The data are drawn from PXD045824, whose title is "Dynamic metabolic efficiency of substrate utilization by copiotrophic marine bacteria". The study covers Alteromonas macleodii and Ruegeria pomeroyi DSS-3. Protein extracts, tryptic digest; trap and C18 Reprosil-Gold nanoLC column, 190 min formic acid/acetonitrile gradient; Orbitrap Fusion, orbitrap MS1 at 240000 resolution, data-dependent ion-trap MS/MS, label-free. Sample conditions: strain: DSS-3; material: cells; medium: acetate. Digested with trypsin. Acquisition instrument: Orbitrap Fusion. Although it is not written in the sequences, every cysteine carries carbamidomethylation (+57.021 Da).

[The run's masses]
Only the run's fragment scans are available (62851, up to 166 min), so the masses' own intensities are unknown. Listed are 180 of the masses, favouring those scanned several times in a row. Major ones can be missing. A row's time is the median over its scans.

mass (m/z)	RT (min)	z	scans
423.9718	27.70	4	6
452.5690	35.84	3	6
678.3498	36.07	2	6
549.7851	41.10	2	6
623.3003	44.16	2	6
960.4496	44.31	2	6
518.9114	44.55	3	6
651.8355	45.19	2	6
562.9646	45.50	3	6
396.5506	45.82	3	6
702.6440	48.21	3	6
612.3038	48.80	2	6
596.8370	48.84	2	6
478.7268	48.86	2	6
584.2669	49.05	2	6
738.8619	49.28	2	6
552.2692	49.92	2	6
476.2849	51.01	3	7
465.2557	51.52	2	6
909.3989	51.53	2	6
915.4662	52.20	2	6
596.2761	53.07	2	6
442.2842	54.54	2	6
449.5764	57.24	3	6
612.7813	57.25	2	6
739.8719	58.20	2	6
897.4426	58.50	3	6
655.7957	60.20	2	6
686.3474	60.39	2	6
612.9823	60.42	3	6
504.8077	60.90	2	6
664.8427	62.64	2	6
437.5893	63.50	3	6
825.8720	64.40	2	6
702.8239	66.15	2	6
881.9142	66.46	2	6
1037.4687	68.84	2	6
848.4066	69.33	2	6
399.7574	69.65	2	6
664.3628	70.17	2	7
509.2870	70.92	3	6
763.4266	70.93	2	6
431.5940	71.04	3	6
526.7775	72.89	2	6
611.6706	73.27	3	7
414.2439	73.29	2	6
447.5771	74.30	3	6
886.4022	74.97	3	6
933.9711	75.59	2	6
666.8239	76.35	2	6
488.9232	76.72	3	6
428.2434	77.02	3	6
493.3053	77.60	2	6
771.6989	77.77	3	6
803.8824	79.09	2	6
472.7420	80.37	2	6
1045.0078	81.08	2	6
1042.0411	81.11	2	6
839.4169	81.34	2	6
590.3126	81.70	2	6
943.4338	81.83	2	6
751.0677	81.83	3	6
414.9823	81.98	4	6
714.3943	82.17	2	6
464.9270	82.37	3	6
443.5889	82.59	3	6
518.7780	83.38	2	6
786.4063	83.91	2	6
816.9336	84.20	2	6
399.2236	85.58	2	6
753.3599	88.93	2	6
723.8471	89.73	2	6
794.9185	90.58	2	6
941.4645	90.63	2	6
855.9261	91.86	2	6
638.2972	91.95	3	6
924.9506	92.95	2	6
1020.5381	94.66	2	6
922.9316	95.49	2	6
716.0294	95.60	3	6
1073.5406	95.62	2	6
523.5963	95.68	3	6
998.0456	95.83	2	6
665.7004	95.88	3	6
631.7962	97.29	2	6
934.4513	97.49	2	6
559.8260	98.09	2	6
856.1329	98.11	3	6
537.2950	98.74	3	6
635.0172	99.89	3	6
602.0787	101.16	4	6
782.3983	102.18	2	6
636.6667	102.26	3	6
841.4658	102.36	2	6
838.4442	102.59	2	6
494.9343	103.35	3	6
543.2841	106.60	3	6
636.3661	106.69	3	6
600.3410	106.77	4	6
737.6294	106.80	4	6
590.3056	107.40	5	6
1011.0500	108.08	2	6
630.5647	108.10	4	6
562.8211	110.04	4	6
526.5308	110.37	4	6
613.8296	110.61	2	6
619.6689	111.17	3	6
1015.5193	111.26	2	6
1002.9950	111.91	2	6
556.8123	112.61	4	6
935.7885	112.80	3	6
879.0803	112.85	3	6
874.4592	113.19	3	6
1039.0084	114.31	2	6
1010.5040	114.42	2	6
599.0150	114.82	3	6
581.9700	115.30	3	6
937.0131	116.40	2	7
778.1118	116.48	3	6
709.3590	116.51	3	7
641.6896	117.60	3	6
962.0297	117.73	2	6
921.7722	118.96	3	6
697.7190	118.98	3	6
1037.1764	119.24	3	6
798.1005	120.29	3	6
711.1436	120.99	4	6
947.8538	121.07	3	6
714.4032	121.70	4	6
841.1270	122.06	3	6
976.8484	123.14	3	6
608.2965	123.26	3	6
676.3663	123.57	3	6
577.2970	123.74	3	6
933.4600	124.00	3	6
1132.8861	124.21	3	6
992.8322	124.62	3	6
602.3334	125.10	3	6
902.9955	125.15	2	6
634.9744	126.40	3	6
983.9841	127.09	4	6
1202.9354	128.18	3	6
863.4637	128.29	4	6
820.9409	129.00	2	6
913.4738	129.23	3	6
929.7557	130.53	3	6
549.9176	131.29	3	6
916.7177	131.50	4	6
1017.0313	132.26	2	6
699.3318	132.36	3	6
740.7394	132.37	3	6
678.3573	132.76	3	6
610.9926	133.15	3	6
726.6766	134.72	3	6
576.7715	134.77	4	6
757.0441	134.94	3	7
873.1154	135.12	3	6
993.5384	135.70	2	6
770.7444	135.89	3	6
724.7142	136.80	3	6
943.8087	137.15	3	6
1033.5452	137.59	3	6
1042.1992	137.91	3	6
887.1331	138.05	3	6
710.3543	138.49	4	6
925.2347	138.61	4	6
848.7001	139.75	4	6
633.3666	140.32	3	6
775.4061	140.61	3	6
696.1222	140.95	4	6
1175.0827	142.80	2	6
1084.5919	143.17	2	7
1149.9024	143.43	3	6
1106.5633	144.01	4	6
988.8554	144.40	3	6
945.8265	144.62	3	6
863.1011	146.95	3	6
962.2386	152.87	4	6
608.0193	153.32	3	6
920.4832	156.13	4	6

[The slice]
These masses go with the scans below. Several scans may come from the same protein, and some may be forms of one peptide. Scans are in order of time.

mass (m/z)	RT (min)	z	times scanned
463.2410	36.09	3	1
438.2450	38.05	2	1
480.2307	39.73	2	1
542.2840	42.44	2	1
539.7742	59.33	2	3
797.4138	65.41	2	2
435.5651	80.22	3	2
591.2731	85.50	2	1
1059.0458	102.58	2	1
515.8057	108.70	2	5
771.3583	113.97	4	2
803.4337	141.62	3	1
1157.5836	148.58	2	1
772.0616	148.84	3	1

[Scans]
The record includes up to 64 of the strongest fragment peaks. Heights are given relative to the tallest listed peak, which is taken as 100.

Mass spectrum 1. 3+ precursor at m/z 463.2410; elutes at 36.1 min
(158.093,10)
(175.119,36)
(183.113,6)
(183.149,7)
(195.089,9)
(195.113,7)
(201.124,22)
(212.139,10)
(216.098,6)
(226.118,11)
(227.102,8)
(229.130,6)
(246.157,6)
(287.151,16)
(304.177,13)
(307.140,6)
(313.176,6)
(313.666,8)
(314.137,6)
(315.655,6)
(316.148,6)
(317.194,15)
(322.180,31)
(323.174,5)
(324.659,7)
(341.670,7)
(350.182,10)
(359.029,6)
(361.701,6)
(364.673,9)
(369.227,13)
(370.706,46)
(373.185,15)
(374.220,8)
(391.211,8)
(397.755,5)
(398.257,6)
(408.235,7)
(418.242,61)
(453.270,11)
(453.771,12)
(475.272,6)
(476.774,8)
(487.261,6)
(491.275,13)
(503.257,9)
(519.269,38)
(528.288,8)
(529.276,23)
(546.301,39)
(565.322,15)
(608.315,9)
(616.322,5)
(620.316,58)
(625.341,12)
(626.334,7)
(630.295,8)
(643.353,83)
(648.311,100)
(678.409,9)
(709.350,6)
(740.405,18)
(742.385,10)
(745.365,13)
Peptide matches:
1) FRSQEPPQTAAR 99%
From: Peptidase, M16 family (SPO3371, Q5LN41)
Marked peaks: 158.093 y(1)-17; 175.119 y(1); 195.113 internal-PP; 216.098 internal-SQ; 226.118 internal-PQ; 227.102 internal-EP; 229.130 y(2)-17; 246.157 y(2); 287.151 b(2)-17; 304.177 b(2); 313.176 y(6)-18^2+; 313.666 y(6)-17^2+; 315.655 b(5)-18^2+; 316.148 b(5)-17^2+; 317.194 y(3); 322.180 y(6)^2+; 323.174 internal-PPQ; 324.659 b(5)^2+; 361.701 y(7)-18^2+; 364.673 b(6)-17^2+; 370.706 y(7)^2+; 373.185 b(6)^2+; 391.211 b(3); 418.242 y(4); 491.275 a(4); 519.269 b(4); 528.288 y(5)-18; 529.276 y(5)-17; 546.301 y(5); 620.316 a(5); 625.341 y(6)-18; 630.295 b(5)-18; 643.353 y(6); 648.311 b(5); 740.405 y(7); 745.365 b(6)

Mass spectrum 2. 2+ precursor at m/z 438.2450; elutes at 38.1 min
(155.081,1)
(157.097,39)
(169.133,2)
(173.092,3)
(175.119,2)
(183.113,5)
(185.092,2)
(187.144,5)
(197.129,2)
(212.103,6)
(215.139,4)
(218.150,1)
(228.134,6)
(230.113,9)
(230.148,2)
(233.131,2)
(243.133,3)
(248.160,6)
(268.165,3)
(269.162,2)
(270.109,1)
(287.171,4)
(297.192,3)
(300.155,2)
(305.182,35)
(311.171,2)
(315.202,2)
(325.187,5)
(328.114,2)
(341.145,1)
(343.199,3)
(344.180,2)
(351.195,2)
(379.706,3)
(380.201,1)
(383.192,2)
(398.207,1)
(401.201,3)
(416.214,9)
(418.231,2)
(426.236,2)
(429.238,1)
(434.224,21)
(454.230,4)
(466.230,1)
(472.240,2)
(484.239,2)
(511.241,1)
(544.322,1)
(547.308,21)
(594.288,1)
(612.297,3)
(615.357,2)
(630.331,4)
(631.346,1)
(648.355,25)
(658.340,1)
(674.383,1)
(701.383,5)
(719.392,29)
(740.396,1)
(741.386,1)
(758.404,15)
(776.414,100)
Peptide matches:
1) VGATLEGTK 99%
From: Twin-arginine translocation pathway signal sequence domain protein, putative (SPO2077, Q5LRP8)
Marked peaks: 155.081 internal-AT-18; 157.097 b(2); 173.092 internal-AT; 187.144 internal-TL-28; 197.129 internal-TL-18; 212.103 internal-GAT-18; 215.139 internal-TL; 228.134 b(3); 230.113 internal-GAT; 230.148 y(2)-18; 243.133 internal-LE; 248.160 y(2); 287.171 y(3)-18; 300.155 internal-LEG; 305.182 y(3); 311.171 b(4)-18; 343.199 internal-GATL; 344.180 internal-TLE; 351.195 y(7)-18^2+; 379.706 y(8)-18^2+; 380.201 y(8)-17^2+; 401.201 internal-TLEG; 416.214 y(4)-18; 429.238 precursor-18^2+; 434.224 y(4); 547.308 y(5); 648.355 y(6); 701.383 y(7)-18; 719.392 y(7); 758.404 y(8)-18; 776.414 y(8)

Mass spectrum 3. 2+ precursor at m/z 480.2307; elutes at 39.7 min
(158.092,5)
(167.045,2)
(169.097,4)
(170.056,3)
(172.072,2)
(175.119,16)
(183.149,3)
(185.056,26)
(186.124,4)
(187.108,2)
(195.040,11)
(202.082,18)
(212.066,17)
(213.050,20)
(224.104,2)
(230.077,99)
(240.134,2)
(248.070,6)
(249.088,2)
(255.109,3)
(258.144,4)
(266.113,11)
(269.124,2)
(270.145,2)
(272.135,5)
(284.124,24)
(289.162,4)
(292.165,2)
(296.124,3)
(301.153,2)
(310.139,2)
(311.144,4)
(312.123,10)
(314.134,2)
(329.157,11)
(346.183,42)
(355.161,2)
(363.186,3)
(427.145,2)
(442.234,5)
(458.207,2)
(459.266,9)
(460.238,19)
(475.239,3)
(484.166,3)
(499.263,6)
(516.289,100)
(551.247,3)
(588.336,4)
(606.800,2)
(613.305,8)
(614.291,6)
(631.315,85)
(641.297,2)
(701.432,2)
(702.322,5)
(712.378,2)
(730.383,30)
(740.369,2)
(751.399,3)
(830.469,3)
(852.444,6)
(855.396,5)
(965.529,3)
Peptide matches:
1) DNVDGIGNR 99%
From: Peptidase, M16 family (SPO3371, Q5LN41)
Marked peaks: 158.092 y(1)-17; 172.072 internal-GN; 175.119 y(1); 202.082 a(2); 212.066 b(2)-18; 213.050 b(2)-17; 230.077 b(2); 272.135 y(2)-17; 289.162 y(2); 301.153 a(3); 329.157 y(3)-17; 346.183 y(3); 427.145 b(4)-17; 459.266 y(4); 484.166 b(5)-17; 499.263 y(5)-17; 516.289 y(5); 613.305 y(6)-18; 614.291 y(6)-17; 631.315 y(6); 712.378 y(7)-18; 730.383 y(7)
Likely co-fragmented peptide: KVSCLTYKPSEK [z=3] - 363.186 y(3); 460.238 y(4); 588.336 y(5); 751.399 y(6); 852.444 y(7); 965.529 y(8)

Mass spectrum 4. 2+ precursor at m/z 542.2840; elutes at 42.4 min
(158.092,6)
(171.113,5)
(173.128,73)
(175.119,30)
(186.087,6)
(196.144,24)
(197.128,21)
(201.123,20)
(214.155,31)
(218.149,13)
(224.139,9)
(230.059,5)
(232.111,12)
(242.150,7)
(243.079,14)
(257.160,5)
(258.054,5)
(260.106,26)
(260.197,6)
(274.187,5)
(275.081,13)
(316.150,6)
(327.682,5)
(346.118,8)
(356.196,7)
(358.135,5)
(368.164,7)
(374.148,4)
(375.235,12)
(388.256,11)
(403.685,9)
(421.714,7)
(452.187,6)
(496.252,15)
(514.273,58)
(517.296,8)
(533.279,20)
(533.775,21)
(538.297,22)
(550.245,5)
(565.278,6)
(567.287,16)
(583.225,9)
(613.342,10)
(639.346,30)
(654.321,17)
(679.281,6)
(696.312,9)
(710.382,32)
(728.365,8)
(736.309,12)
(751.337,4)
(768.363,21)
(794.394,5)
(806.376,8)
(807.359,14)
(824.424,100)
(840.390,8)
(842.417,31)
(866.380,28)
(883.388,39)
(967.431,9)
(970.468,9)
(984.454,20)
Peptide matches:
1) QIMGHEGALK 90%
2) IGGQDVPGGAGR 5%
Marked peaks (best match): 214.155 a(2); 224.139 b(2)-18; 242.150 b(2); 260.197 y(2); 327.682 y(6)^2+; 356.196 y(7)^2+; 368.164 b(7)-18^2+; 388.256 y(4); 403.685 b(8)-18^2+; 421.714 y(8)^2+; 517.296 y(5); 533.279 precursor-18^2+; 533.775 precursor-17^2+; 550.245 b(5)-17; 679.281 b(6)-17; 696.312 b(6); 736.309 b(7)-17; 842.417 y(8)
Likely co-fragmented peptide: VCNATYTVR [z=2] - 175.119 y(1); 260.106 b(2); 274.187 y(2); 374.148 b(3); 375.235 y(3); 538.297 y(4); 639.346 y(5); 710.382 y(6); 824.424 y(7); 984.454 y(8)

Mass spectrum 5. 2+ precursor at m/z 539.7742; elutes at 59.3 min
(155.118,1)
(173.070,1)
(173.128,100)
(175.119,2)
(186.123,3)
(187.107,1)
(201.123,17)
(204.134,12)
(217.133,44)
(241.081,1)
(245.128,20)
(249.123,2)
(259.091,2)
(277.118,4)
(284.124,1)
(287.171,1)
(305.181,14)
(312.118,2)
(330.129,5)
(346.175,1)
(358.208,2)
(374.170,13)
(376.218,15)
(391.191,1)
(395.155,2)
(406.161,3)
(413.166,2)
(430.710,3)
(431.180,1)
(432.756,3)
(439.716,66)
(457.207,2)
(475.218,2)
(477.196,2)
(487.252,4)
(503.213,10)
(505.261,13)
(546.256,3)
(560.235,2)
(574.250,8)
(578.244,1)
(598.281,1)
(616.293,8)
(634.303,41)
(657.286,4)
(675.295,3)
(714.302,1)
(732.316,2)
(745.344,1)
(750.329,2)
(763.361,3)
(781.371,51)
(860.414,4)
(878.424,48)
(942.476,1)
Peptide matches:
1) TVPFEEATGK 99%
From: Alkylhydroperoxidase AhpD family core domain protein (SPO1255, Q5LU05)
Marked peaks: 173.128 a(2); 186.123 y(2)-18; 187.107 y(2)-17; 201.123 b(2); 204.134 y(2); 217.133 internal-PF-28; 241.081 internal-EE-18; 245.128 internal-PF; 249.123 internal-FE-28; 259.091 internal-EE; 277.118 internal-FE; 287.171 y(3)-18; 305.181 y(3); 312.118 internal-EEA-18; 330.129 internal-EEA; 358.208 y(4)-18; 374.170 internal-PFE; 376.218 y(4); 391.191 y(7)^2+; 406.161 internal-FEE; 430.710 y(8)-18^2+; 439.716 y(8)^2+; 477.196 internal-FEEA; 487.252 y(5)-18; 503.213 internal-PFEE; 505.261 y(5); 574.250 internal-PFEEA; 616.293 y(6)-18; 634.303 y(6); 675.295 internal-PFEEAT; 763.361 y(7)-18; 781.371 y(7); 860.414 y(8)-18; 878.424 y(8)

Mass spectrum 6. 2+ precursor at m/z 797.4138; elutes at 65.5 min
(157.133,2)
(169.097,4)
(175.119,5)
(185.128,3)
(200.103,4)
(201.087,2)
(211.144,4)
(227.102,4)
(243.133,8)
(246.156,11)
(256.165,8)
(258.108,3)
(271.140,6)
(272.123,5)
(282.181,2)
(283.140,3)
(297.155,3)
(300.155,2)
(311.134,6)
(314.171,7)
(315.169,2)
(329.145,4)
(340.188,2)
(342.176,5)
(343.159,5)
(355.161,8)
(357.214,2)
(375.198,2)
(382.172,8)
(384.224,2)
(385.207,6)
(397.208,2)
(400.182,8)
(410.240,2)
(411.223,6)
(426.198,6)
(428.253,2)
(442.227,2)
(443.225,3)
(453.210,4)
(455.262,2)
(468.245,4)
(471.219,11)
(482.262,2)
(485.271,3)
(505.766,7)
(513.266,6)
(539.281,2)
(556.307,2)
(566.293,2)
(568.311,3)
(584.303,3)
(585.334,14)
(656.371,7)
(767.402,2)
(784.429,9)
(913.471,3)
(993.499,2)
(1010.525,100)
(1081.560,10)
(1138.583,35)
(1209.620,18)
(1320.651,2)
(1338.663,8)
Peptide matches:
1) AAIEAGAPEQAPLEAR 99%
From: Alkylhydroperoxidase AhpD family core domain protein (SPO1255, Q5LU05)
Marked peaks: 157.133 internal-AI-28; 169.097 internal-AP; 175.119 y(1); 185.128 internal-AI; 200.103 internal-QA; 201.087 internal-EA; 211.144 internal-PL; 227.102 internal-PE; 243.133 internal-IE; 246.156 y(2); 256.165 b(3); 258.108 internal-EQ; 282.181 internal-APL; 297.155 internal-QAP; 311.134 internal-EQA-18; 314.171 internal-AIE; 329.145 internal-EQA; 340.188 internal-PLE; 355.161 internal-PEQ; 357.214 a(4); 375.198 y(3); 385.207 b(4); 410.240 internal-QAPL; 411.223 internal-APLE; 426.198 internal-APEQ; 485.271 a(6); 505.766 y(9)^2+; 513.266 b(6); 556.307 a(7); 566.293 b(7)-18; 568.311 y(5)-17; 584.303 b(7); 585.334 y(5); 656.371 y(6); 767.402 y(7)-17; 784.429 y(7); 913.471 y(8); 993.499 y(9)-17; 1010.525 y(9); 1081.560 y(10); 1138.583 y(11); 1209.620 y(12); 1320.651 y(13)-18; 1338.663 y(13)

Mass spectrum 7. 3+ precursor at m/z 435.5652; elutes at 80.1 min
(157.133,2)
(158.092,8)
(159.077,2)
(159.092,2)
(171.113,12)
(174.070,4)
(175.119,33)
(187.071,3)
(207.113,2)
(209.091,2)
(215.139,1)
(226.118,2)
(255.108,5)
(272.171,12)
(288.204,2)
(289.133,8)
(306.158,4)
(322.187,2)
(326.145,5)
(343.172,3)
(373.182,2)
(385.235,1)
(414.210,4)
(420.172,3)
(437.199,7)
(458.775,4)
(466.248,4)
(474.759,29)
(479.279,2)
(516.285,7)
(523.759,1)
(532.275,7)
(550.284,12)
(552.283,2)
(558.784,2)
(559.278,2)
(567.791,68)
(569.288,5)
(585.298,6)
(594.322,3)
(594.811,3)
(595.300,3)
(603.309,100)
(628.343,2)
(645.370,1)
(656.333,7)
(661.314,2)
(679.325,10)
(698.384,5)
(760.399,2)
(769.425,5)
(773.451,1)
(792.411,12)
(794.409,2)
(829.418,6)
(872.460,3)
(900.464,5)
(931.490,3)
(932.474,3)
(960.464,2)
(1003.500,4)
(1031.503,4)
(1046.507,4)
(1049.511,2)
Peptide matches:
1) VAADRLELMMR 99%
From: Peptidase, M16 family (SPO3371, Q5LN41)
Marked peaks: 158.092 y(1)-17; 159.077 internal-AD-28; 171.113 b(2); 175.119 y(1); 187.071 internal-AD; 289.133 y(2)-17; 306.158 y(2); 343.172 internal-ADR; 414.210 internal-AADR; 420.172 y(3)-17; 437.199 y(3); 466.248 y(7)-17^2+; 474.759 y(7)^2+; 523.759 y(8)-17^2+; 532.275 y(8)^2+; 550.284 y(4); 558.784 y(9)-18^2+; 559.278 y(9)-17^2+; 567.791 y(9)^2+; 603.309 y(10)^2+; 661.314 y(5)-18; 679.325 y(5); 792.411 y(6); 931.490 y(7)-17; 1046.507 y(8)-17

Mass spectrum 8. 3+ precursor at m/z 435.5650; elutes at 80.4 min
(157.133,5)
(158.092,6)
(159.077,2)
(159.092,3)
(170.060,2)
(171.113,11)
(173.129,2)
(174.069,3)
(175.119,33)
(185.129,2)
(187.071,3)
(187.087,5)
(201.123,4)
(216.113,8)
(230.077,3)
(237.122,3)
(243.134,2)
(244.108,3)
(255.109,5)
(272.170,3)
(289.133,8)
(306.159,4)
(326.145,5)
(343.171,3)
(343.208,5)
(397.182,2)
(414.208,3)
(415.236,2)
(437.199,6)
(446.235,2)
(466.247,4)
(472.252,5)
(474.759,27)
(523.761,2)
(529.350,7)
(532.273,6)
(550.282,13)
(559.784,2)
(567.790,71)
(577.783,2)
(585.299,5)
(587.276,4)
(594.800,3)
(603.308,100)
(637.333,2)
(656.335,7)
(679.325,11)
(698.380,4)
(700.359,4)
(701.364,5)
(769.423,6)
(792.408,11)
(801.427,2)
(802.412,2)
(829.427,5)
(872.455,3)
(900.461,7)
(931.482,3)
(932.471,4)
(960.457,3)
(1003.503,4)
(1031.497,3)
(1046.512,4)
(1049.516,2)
Same precursor as scan 7 and at about the same time. Shared peaks include that scan's y(3), y(4), y(5), y(6), y(7)^2+, y(8)^2+, y(9)^2+ and y(10)^2+.
Peptide matches:
1) VAADRLELMMR 99%
From: Peptidase, M16 family (SPO3371, Q5LN41)
Marked peaks: 158.092 y(1)-17; 159.077 internal-AD-28; 171.113 b(2); 175.119 y(1); 187.071 internal-AD; 243.134 internal-LE; 289.133 y(2)-17; 306.159 y(2); 343.171 internal-ADR; 414.208 internal-AADR; 437.199 y(3); 466.247 y(7)-17^2+; 474.759 y(7)^2+; 523.761 y(8)-17^2+; 532.273 y(8)^2+; 550.282 y(4); 567.790 y(9)^2+; 594.800 y(10)-17^2+; 603.308 y(10)^2+; 679.325 y(5); 792.408 y(6); 931.482 y(7)-17; 1046.512 y(8)-17

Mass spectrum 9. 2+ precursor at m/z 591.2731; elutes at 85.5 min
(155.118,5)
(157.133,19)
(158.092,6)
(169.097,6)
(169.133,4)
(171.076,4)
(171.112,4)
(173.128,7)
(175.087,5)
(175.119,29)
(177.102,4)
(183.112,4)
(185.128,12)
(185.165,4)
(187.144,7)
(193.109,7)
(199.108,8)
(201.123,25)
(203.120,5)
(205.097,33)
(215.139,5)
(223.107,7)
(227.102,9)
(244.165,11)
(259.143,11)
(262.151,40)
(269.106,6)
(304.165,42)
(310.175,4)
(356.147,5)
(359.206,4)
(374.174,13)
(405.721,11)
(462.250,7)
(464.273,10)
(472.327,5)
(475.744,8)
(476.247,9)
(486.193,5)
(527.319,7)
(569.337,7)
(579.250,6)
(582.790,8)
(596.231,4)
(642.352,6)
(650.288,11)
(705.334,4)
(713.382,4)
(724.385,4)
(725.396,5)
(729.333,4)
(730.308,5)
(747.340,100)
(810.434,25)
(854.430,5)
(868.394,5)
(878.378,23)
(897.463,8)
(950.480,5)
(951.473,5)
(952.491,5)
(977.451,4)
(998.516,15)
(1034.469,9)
Peptide matches:
1) FGVMPAW[Oxidation]DSR 99%
From: Cbb3-type cytochrome c oxidase subunit (ccoP-1, Q5LMP0)
Marked peaks: 158.092 y(1)-17; 169.097 internal-PA; 175.119 y(1); 177.102 a(2); 205.097 b(2); 262.151 y(2); 304.165 b(3); 374.174 y(6)^2+; 579.250 y(4); 650.288 y(5); 729.333 y(6)-18; 730.308 y(6)-17; 747.340 y(6); 878.378 y(7); 977.451 y(8); 1034.469 y(9)

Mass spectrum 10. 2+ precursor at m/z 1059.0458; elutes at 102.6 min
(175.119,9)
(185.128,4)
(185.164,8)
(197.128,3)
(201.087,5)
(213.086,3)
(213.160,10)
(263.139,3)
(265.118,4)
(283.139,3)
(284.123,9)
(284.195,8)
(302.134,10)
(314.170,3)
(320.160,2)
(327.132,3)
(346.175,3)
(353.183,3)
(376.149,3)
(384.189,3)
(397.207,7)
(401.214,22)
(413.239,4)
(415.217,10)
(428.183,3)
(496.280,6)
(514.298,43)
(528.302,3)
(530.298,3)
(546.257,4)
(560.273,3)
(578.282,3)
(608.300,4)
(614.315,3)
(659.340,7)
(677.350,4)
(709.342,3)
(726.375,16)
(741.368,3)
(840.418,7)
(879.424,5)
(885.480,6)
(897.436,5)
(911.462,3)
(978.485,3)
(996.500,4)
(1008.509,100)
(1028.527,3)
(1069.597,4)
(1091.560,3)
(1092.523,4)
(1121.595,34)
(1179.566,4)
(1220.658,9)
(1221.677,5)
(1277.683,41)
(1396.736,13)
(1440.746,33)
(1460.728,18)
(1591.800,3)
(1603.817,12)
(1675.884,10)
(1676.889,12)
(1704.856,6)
Peptide matches:
1) VLAETYYGVIPANPDLPER 99%
From: Peptidase, M16 family (SPO3371, Q5LN41)
Marked peaks: 175.119 y(1); 185.128 internal-LA; 185.164 a(2); 201.087 internal-AE; 213.086 internal-PD; 213.160 b(2); 265.118 internal-TY; 283.139 internal-PAN; 284.123 internal-AET-18; 284.195 b(3); 302.134 internal-AET; 314.170 internal-LAE; 320.160 internal-YGV; 327.132 internal-YY; 384.189 y(3)-17; 401.214 y(3); 413.239 b(4); 415.217 internal-LAET; 428.183 internal-TYY; 496.280 b(5)-18; 514.298 y(4); 608.300 internal-PANPDL; 659.340 b(6)-18; 677.350 b(6); 726.375 y(6); 840.418 b(7); 879.424 b(8)-18; 897.436 b(8); 911.462 y(8); 978.485 b(9)-18; 996.500 b(9); 1008.509 y(9); 1121.595 y(10); 1220.658 y(11); 1277.683 b(12); 1440.746 y(13); 1704.856 y(15)

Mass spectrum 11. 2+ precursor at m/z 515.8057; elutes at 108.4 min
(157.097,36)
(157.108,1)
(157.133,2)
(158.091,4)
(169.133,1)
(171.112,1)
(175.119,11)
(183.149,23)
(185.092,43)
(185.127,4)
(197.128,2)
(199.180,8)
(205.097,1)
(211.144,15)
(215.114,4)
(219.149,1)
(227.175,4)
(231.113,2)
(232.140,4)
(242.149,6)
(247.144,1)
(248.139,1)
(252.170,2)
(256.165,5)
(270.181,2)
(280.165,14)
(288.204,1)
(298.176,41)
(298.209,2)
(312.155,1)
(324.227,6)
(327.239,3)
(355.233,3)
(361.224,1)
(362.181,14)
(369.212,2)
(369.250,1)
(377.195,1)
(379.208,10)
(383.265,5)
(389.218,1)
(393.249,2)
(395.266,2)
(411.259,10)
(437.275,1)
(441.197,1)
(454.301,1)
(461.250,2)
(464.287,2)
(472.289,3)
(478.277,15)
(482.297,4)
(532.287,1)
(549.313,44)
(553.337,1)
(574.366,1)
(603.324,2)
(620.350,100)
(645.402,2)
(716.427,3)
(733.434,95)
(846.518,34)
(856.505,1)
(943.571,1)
Peptide matches:
1) SPILAAVFGR 99%
From: Twin-arginine translocation pathway signal sequence domain protein, putative (SPO2077, Q5LRP8)
Marked peaks: 157.097 a(2); 157.108 y(1)-18; 157.133 internal-LA-28; 158.091 y(1)-17; 171.112 internal-AV; 175.119 y(1); 183.149 internal-PI-28; 185.092 b(2); 185.127 internal-LA; 199.180 internal-IL-28; 205.097 internal-FG; 211.144 internal-PI; 215.114 y(2)-17; 219.149 internal-VF-28; 227.175 internal-IL; 232.140 y(2); 242.149 internal-AAV; 247.144 internal-VF; 256.165 internal-LAA; 270.181 a(3); 280.165 b(3)-18; 298.176 b(3); 298.209 internal-ILA; 324.227 internal-PIL; 355.233 internal-LAAV; 362.181 y(3)-17; 369.250 internal-ILAA; 379.208 y(3); 383.265 a(4); 389.218 internal-AAVF; 393.249 b(4)-18; 395.266 internal-PILA; 411.259 b(4); 454.301 a(5); 461.250 y(4)-17; 464.287 b(5)-18; 472.289 y(9)^2+; 478.277 y(4); 482.297 b(5); 532.287 y(5)-17; 549.313 y(5); 553.337 b(6); 603.324 y(6)-17; 620.350 y(6); 733.434 y(7); 846.518 y(8); 943.571 y(9)

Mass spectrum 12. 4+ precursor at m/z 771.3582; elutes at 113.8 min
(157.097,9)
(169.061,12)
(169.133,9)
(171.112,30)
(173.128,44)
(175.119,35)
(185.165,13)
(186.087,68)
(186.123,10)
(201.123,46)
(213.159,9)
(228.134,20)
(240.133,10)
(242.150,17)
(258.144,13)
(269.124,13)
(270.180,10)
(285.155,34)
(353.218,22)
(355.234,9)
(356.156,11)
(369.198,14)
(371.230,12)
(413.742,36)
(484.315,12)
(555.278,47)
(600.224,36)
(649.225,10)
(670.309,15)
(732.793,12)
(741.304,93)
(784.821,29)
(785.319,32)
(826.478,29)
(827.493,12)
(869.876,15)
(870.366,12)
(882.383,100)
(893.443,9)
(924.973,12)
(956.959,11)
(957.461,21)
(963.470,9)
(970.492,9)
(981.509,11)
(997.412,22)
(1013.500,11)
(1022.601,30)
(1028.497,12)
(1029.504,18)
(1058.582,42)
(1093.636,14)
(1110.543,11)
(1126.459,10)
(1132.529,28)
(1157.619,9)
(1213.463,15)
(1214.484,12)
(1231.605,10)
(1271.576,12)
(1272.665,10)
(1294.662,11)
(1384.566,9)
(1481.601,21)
Peptide matches:
1) TVLGLGCSTAGDVLGLSPGNSEDPDDWGHR 98%
From: Alkylhydroperoxidase AhpD family core domain protein (SPO1255, Q5LU05)
Marked peaks: 171.112 internal-LG; 173.128 a(2); 175.119 y(1); 185.165 internal-VL-28; 201.123 b(2); 213.159 internal-VL; 228.134 internal-GLG; 240.133 internal-GLS-18; 258.144 internal-GLS; 269.124 internal-PGN; 270.180 internal-VLG; 353.218 b(4)-18; 356.156 internal-SPGN; 369.198 y(3); 371.230 b(4); 484.315 b(5); 555.278 y(4); 600.224 internal-PGNSED; 670.309 y(5); 732.793 y(13)-17^2+; 741.304 y(13)^2+; 784.821 y(14)^2+; 785.319 y(14)^2+ M+1; 869.876 y(16)^2+; 882.383 y(7); 997.412 y(8); 1126.459 y(9); 1132.529 b(12); 1231.605 b(13); 1384.566 y(12); 1481.601 y(13)

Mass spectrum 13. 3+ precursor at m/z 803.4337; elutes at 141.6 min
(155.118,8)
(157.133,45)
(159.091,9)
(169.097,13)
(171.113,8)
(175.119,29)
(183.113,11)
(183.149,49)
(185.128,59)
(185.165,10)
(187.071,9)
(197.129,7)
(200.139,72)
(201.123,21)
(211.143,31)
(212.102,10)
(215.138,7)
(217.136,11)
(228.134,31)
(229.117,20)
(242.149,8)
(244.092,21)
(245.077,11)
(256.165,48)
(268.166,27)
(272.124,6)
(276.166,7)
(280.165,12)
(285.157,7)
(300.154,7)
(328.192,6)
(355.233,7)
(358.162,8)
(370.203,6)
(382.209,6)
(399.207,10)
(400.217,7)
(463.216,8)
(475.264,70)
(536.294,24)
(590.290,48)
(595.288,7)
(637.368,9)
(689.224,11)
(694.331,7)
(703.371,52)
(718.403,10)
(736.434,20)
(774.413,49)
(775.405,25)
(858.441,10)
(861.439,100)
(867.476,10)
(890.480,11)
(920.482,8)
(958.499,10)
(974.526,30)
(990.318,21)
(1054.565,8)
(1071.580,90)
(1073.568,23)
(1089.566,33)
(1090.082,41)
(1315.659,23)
Peptide matches:
1) ALAVNPAVMLLDEPLSALDAQTR 99%
From: Sulfonate ABC transporter, ATP-binding protein (SPO3619, Q5LME4)
Marked peaks: 157.133 a(2); 169.097 internal-PA; 171.113 internal-AV; 175.119 y(1); 183.113 internal-LS-18; 183.149 internal-PL-28; 185.128 b(2); 187.071 internal-DA; 201.123 internal-LS; 211.143 internal-PL; 212.102 internal-NP; 229.117 internal-LD; 245.077 internal-DE; 256.165 b(3); 268.166 internal-PAV; 276.166 y(2); 285.157 internal-AVN; 300.154 internal-ALD; 355.233 b(4); 358.162 internal-LDE; 382.209 internal-AVNP; 399.207 internal-PAVM; 475.264 y(4); 536.294 y(10)^2+; 590.290 y(5); 637.368 b(7); 703.371 y(6); 736.434 b(8); 774.413 y(7); 861.439 y(8); 867.476 b(9); 974.526 y(9); 1054.565 y(10)-17; 1071.580 y(10); 1315.659 y(12)

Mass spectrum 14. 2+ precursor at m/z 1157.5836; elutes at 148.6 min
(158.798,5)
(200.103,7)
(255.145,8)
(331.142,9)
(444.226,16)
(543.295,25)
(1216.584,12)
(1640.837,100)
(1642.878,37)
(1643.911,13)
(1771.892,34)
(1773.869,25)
Peptide matches:
1) AAGMLVMPLLTEAGFVFGGGYGR 90%
From: Twin-arginine translocation pathway signal sequence domain protein, putative (SPO2077, Q5LRP8)
Marked peaks: 200.103 b(3); 331.142 b(4); 444.226 b(5); 543.295 b(6); 1216.584 y(12); 1640.837 y(16); 1771.892 y(17)

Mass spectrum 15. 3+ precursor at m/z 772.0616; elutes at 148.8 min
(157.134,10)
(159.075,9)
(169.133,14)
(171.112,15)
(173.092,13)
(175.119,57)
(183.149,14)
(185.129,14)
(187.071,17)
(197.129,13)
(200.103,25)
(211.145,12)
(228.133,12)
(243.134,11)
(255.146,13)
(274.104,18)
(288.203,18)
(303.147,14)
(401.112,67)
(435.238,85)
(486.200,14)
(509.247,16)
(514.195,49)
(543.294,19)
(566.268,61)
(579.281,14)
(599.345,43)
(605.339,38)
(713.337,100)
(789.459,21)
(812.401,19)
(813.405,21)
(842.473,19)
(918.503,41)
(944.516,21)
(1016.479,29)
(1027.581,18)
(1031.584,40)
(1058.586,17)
Peptide matches:
1) AAGMLVMPLLTEAGFVFGGGYGR 90%
From: Twin-arginine translocation pathway signal sequence domain protein, putative (SPO2077, Q5LRP8)
Marked peaks: 175.119 y(1); 200.103 b(3); 509.247 y(5); 543.294 b(6); 566.268 y(6); 713.337 y(7); 812.401 y(8)

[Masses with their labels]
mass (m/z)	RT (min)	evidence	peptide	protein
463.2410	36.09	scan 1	FRSQEPPQTAAR	Peptidase, M16 family (Q5LN41)
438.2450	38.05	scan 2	VGATLEGTK	Twin-arginine translocation pathway signal sequence domain protein, putative (Q5LRP8)
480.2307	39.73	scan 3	DNVDGIGNR	Peptidase, M16 family (Q5LN41)
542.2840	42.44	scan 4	QIMGHEGALK	-
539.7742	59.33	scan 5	TVPFEEATGK	Alkylhydroperoxidase AhpD family core domain protein (Q5LU05)
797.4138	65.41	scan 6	AAIEAGAPEQAPLEAR	Alkylhydroperoxidase AhpD family core domain protein (Q5LU05)
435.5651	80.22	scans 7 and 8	VAADRLELMMR	Peptidase, M16 family (Q5LN41)
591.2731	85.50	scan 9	FGVMPAW[Oxidation]DSR	ccoP-1
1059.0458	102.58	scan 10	VLAETYYGVIPANPDLPER	Peptidase, M16 family (Q5LN41)
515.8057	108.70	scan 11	SPILAAVFGR	Twin-arginine translocation pathway signal sequence domain protein, putative (Q5LRP8)
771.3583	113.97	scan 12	TVLGLGCSTAGDVLGLSPGNSEDPDDWGHR	Alkylhydroperoxidase AhpD family core domain protein (Q5LU05)
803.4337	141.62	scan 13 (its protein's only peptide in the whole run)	ALAVNPAVMLLDEPLSALDAQTR	Sulfonate ABC transporter, ATP-binding protein (Q5LME4) (rests on one peptide)
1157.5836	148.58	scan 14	AAGMLVMPLLTEAGFVFGGGYGR	Twin-arginine translocation pathway signal sequence domain protein, putative (Q5LRP8)
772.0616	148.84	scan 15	AAGMLVMPLLTEAGFVFGGGYGR	Twin-arginine translocation pathway signal sequence domain protein, putative (Q5LRP8)

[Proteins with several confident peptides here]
- Scans 1, 3, 7, 8 and 10: 4 peptides of Peptidase, M16 family (SPO3371, Q5LN41). These scans cover residues 117-127, 227-257 and 386-394 of its 449 residues.
- Scans 2, 11, 14 and 15: 3 peptides of Twin-arginine translocation pathway signal sequence domain protein, putative (SPO2077, Q5LRP8). These scans cover residues 64-86, 162-171 and 176-184 of its 190 residues.
- Scans 5, 6 and 12: 3 peptides of Alkylhydroperoxidase AhpD family core domain protein (SPO1255, Q5LU05). These scans cover residues 28-37, 128-143 and 195-224 of its 224 residues.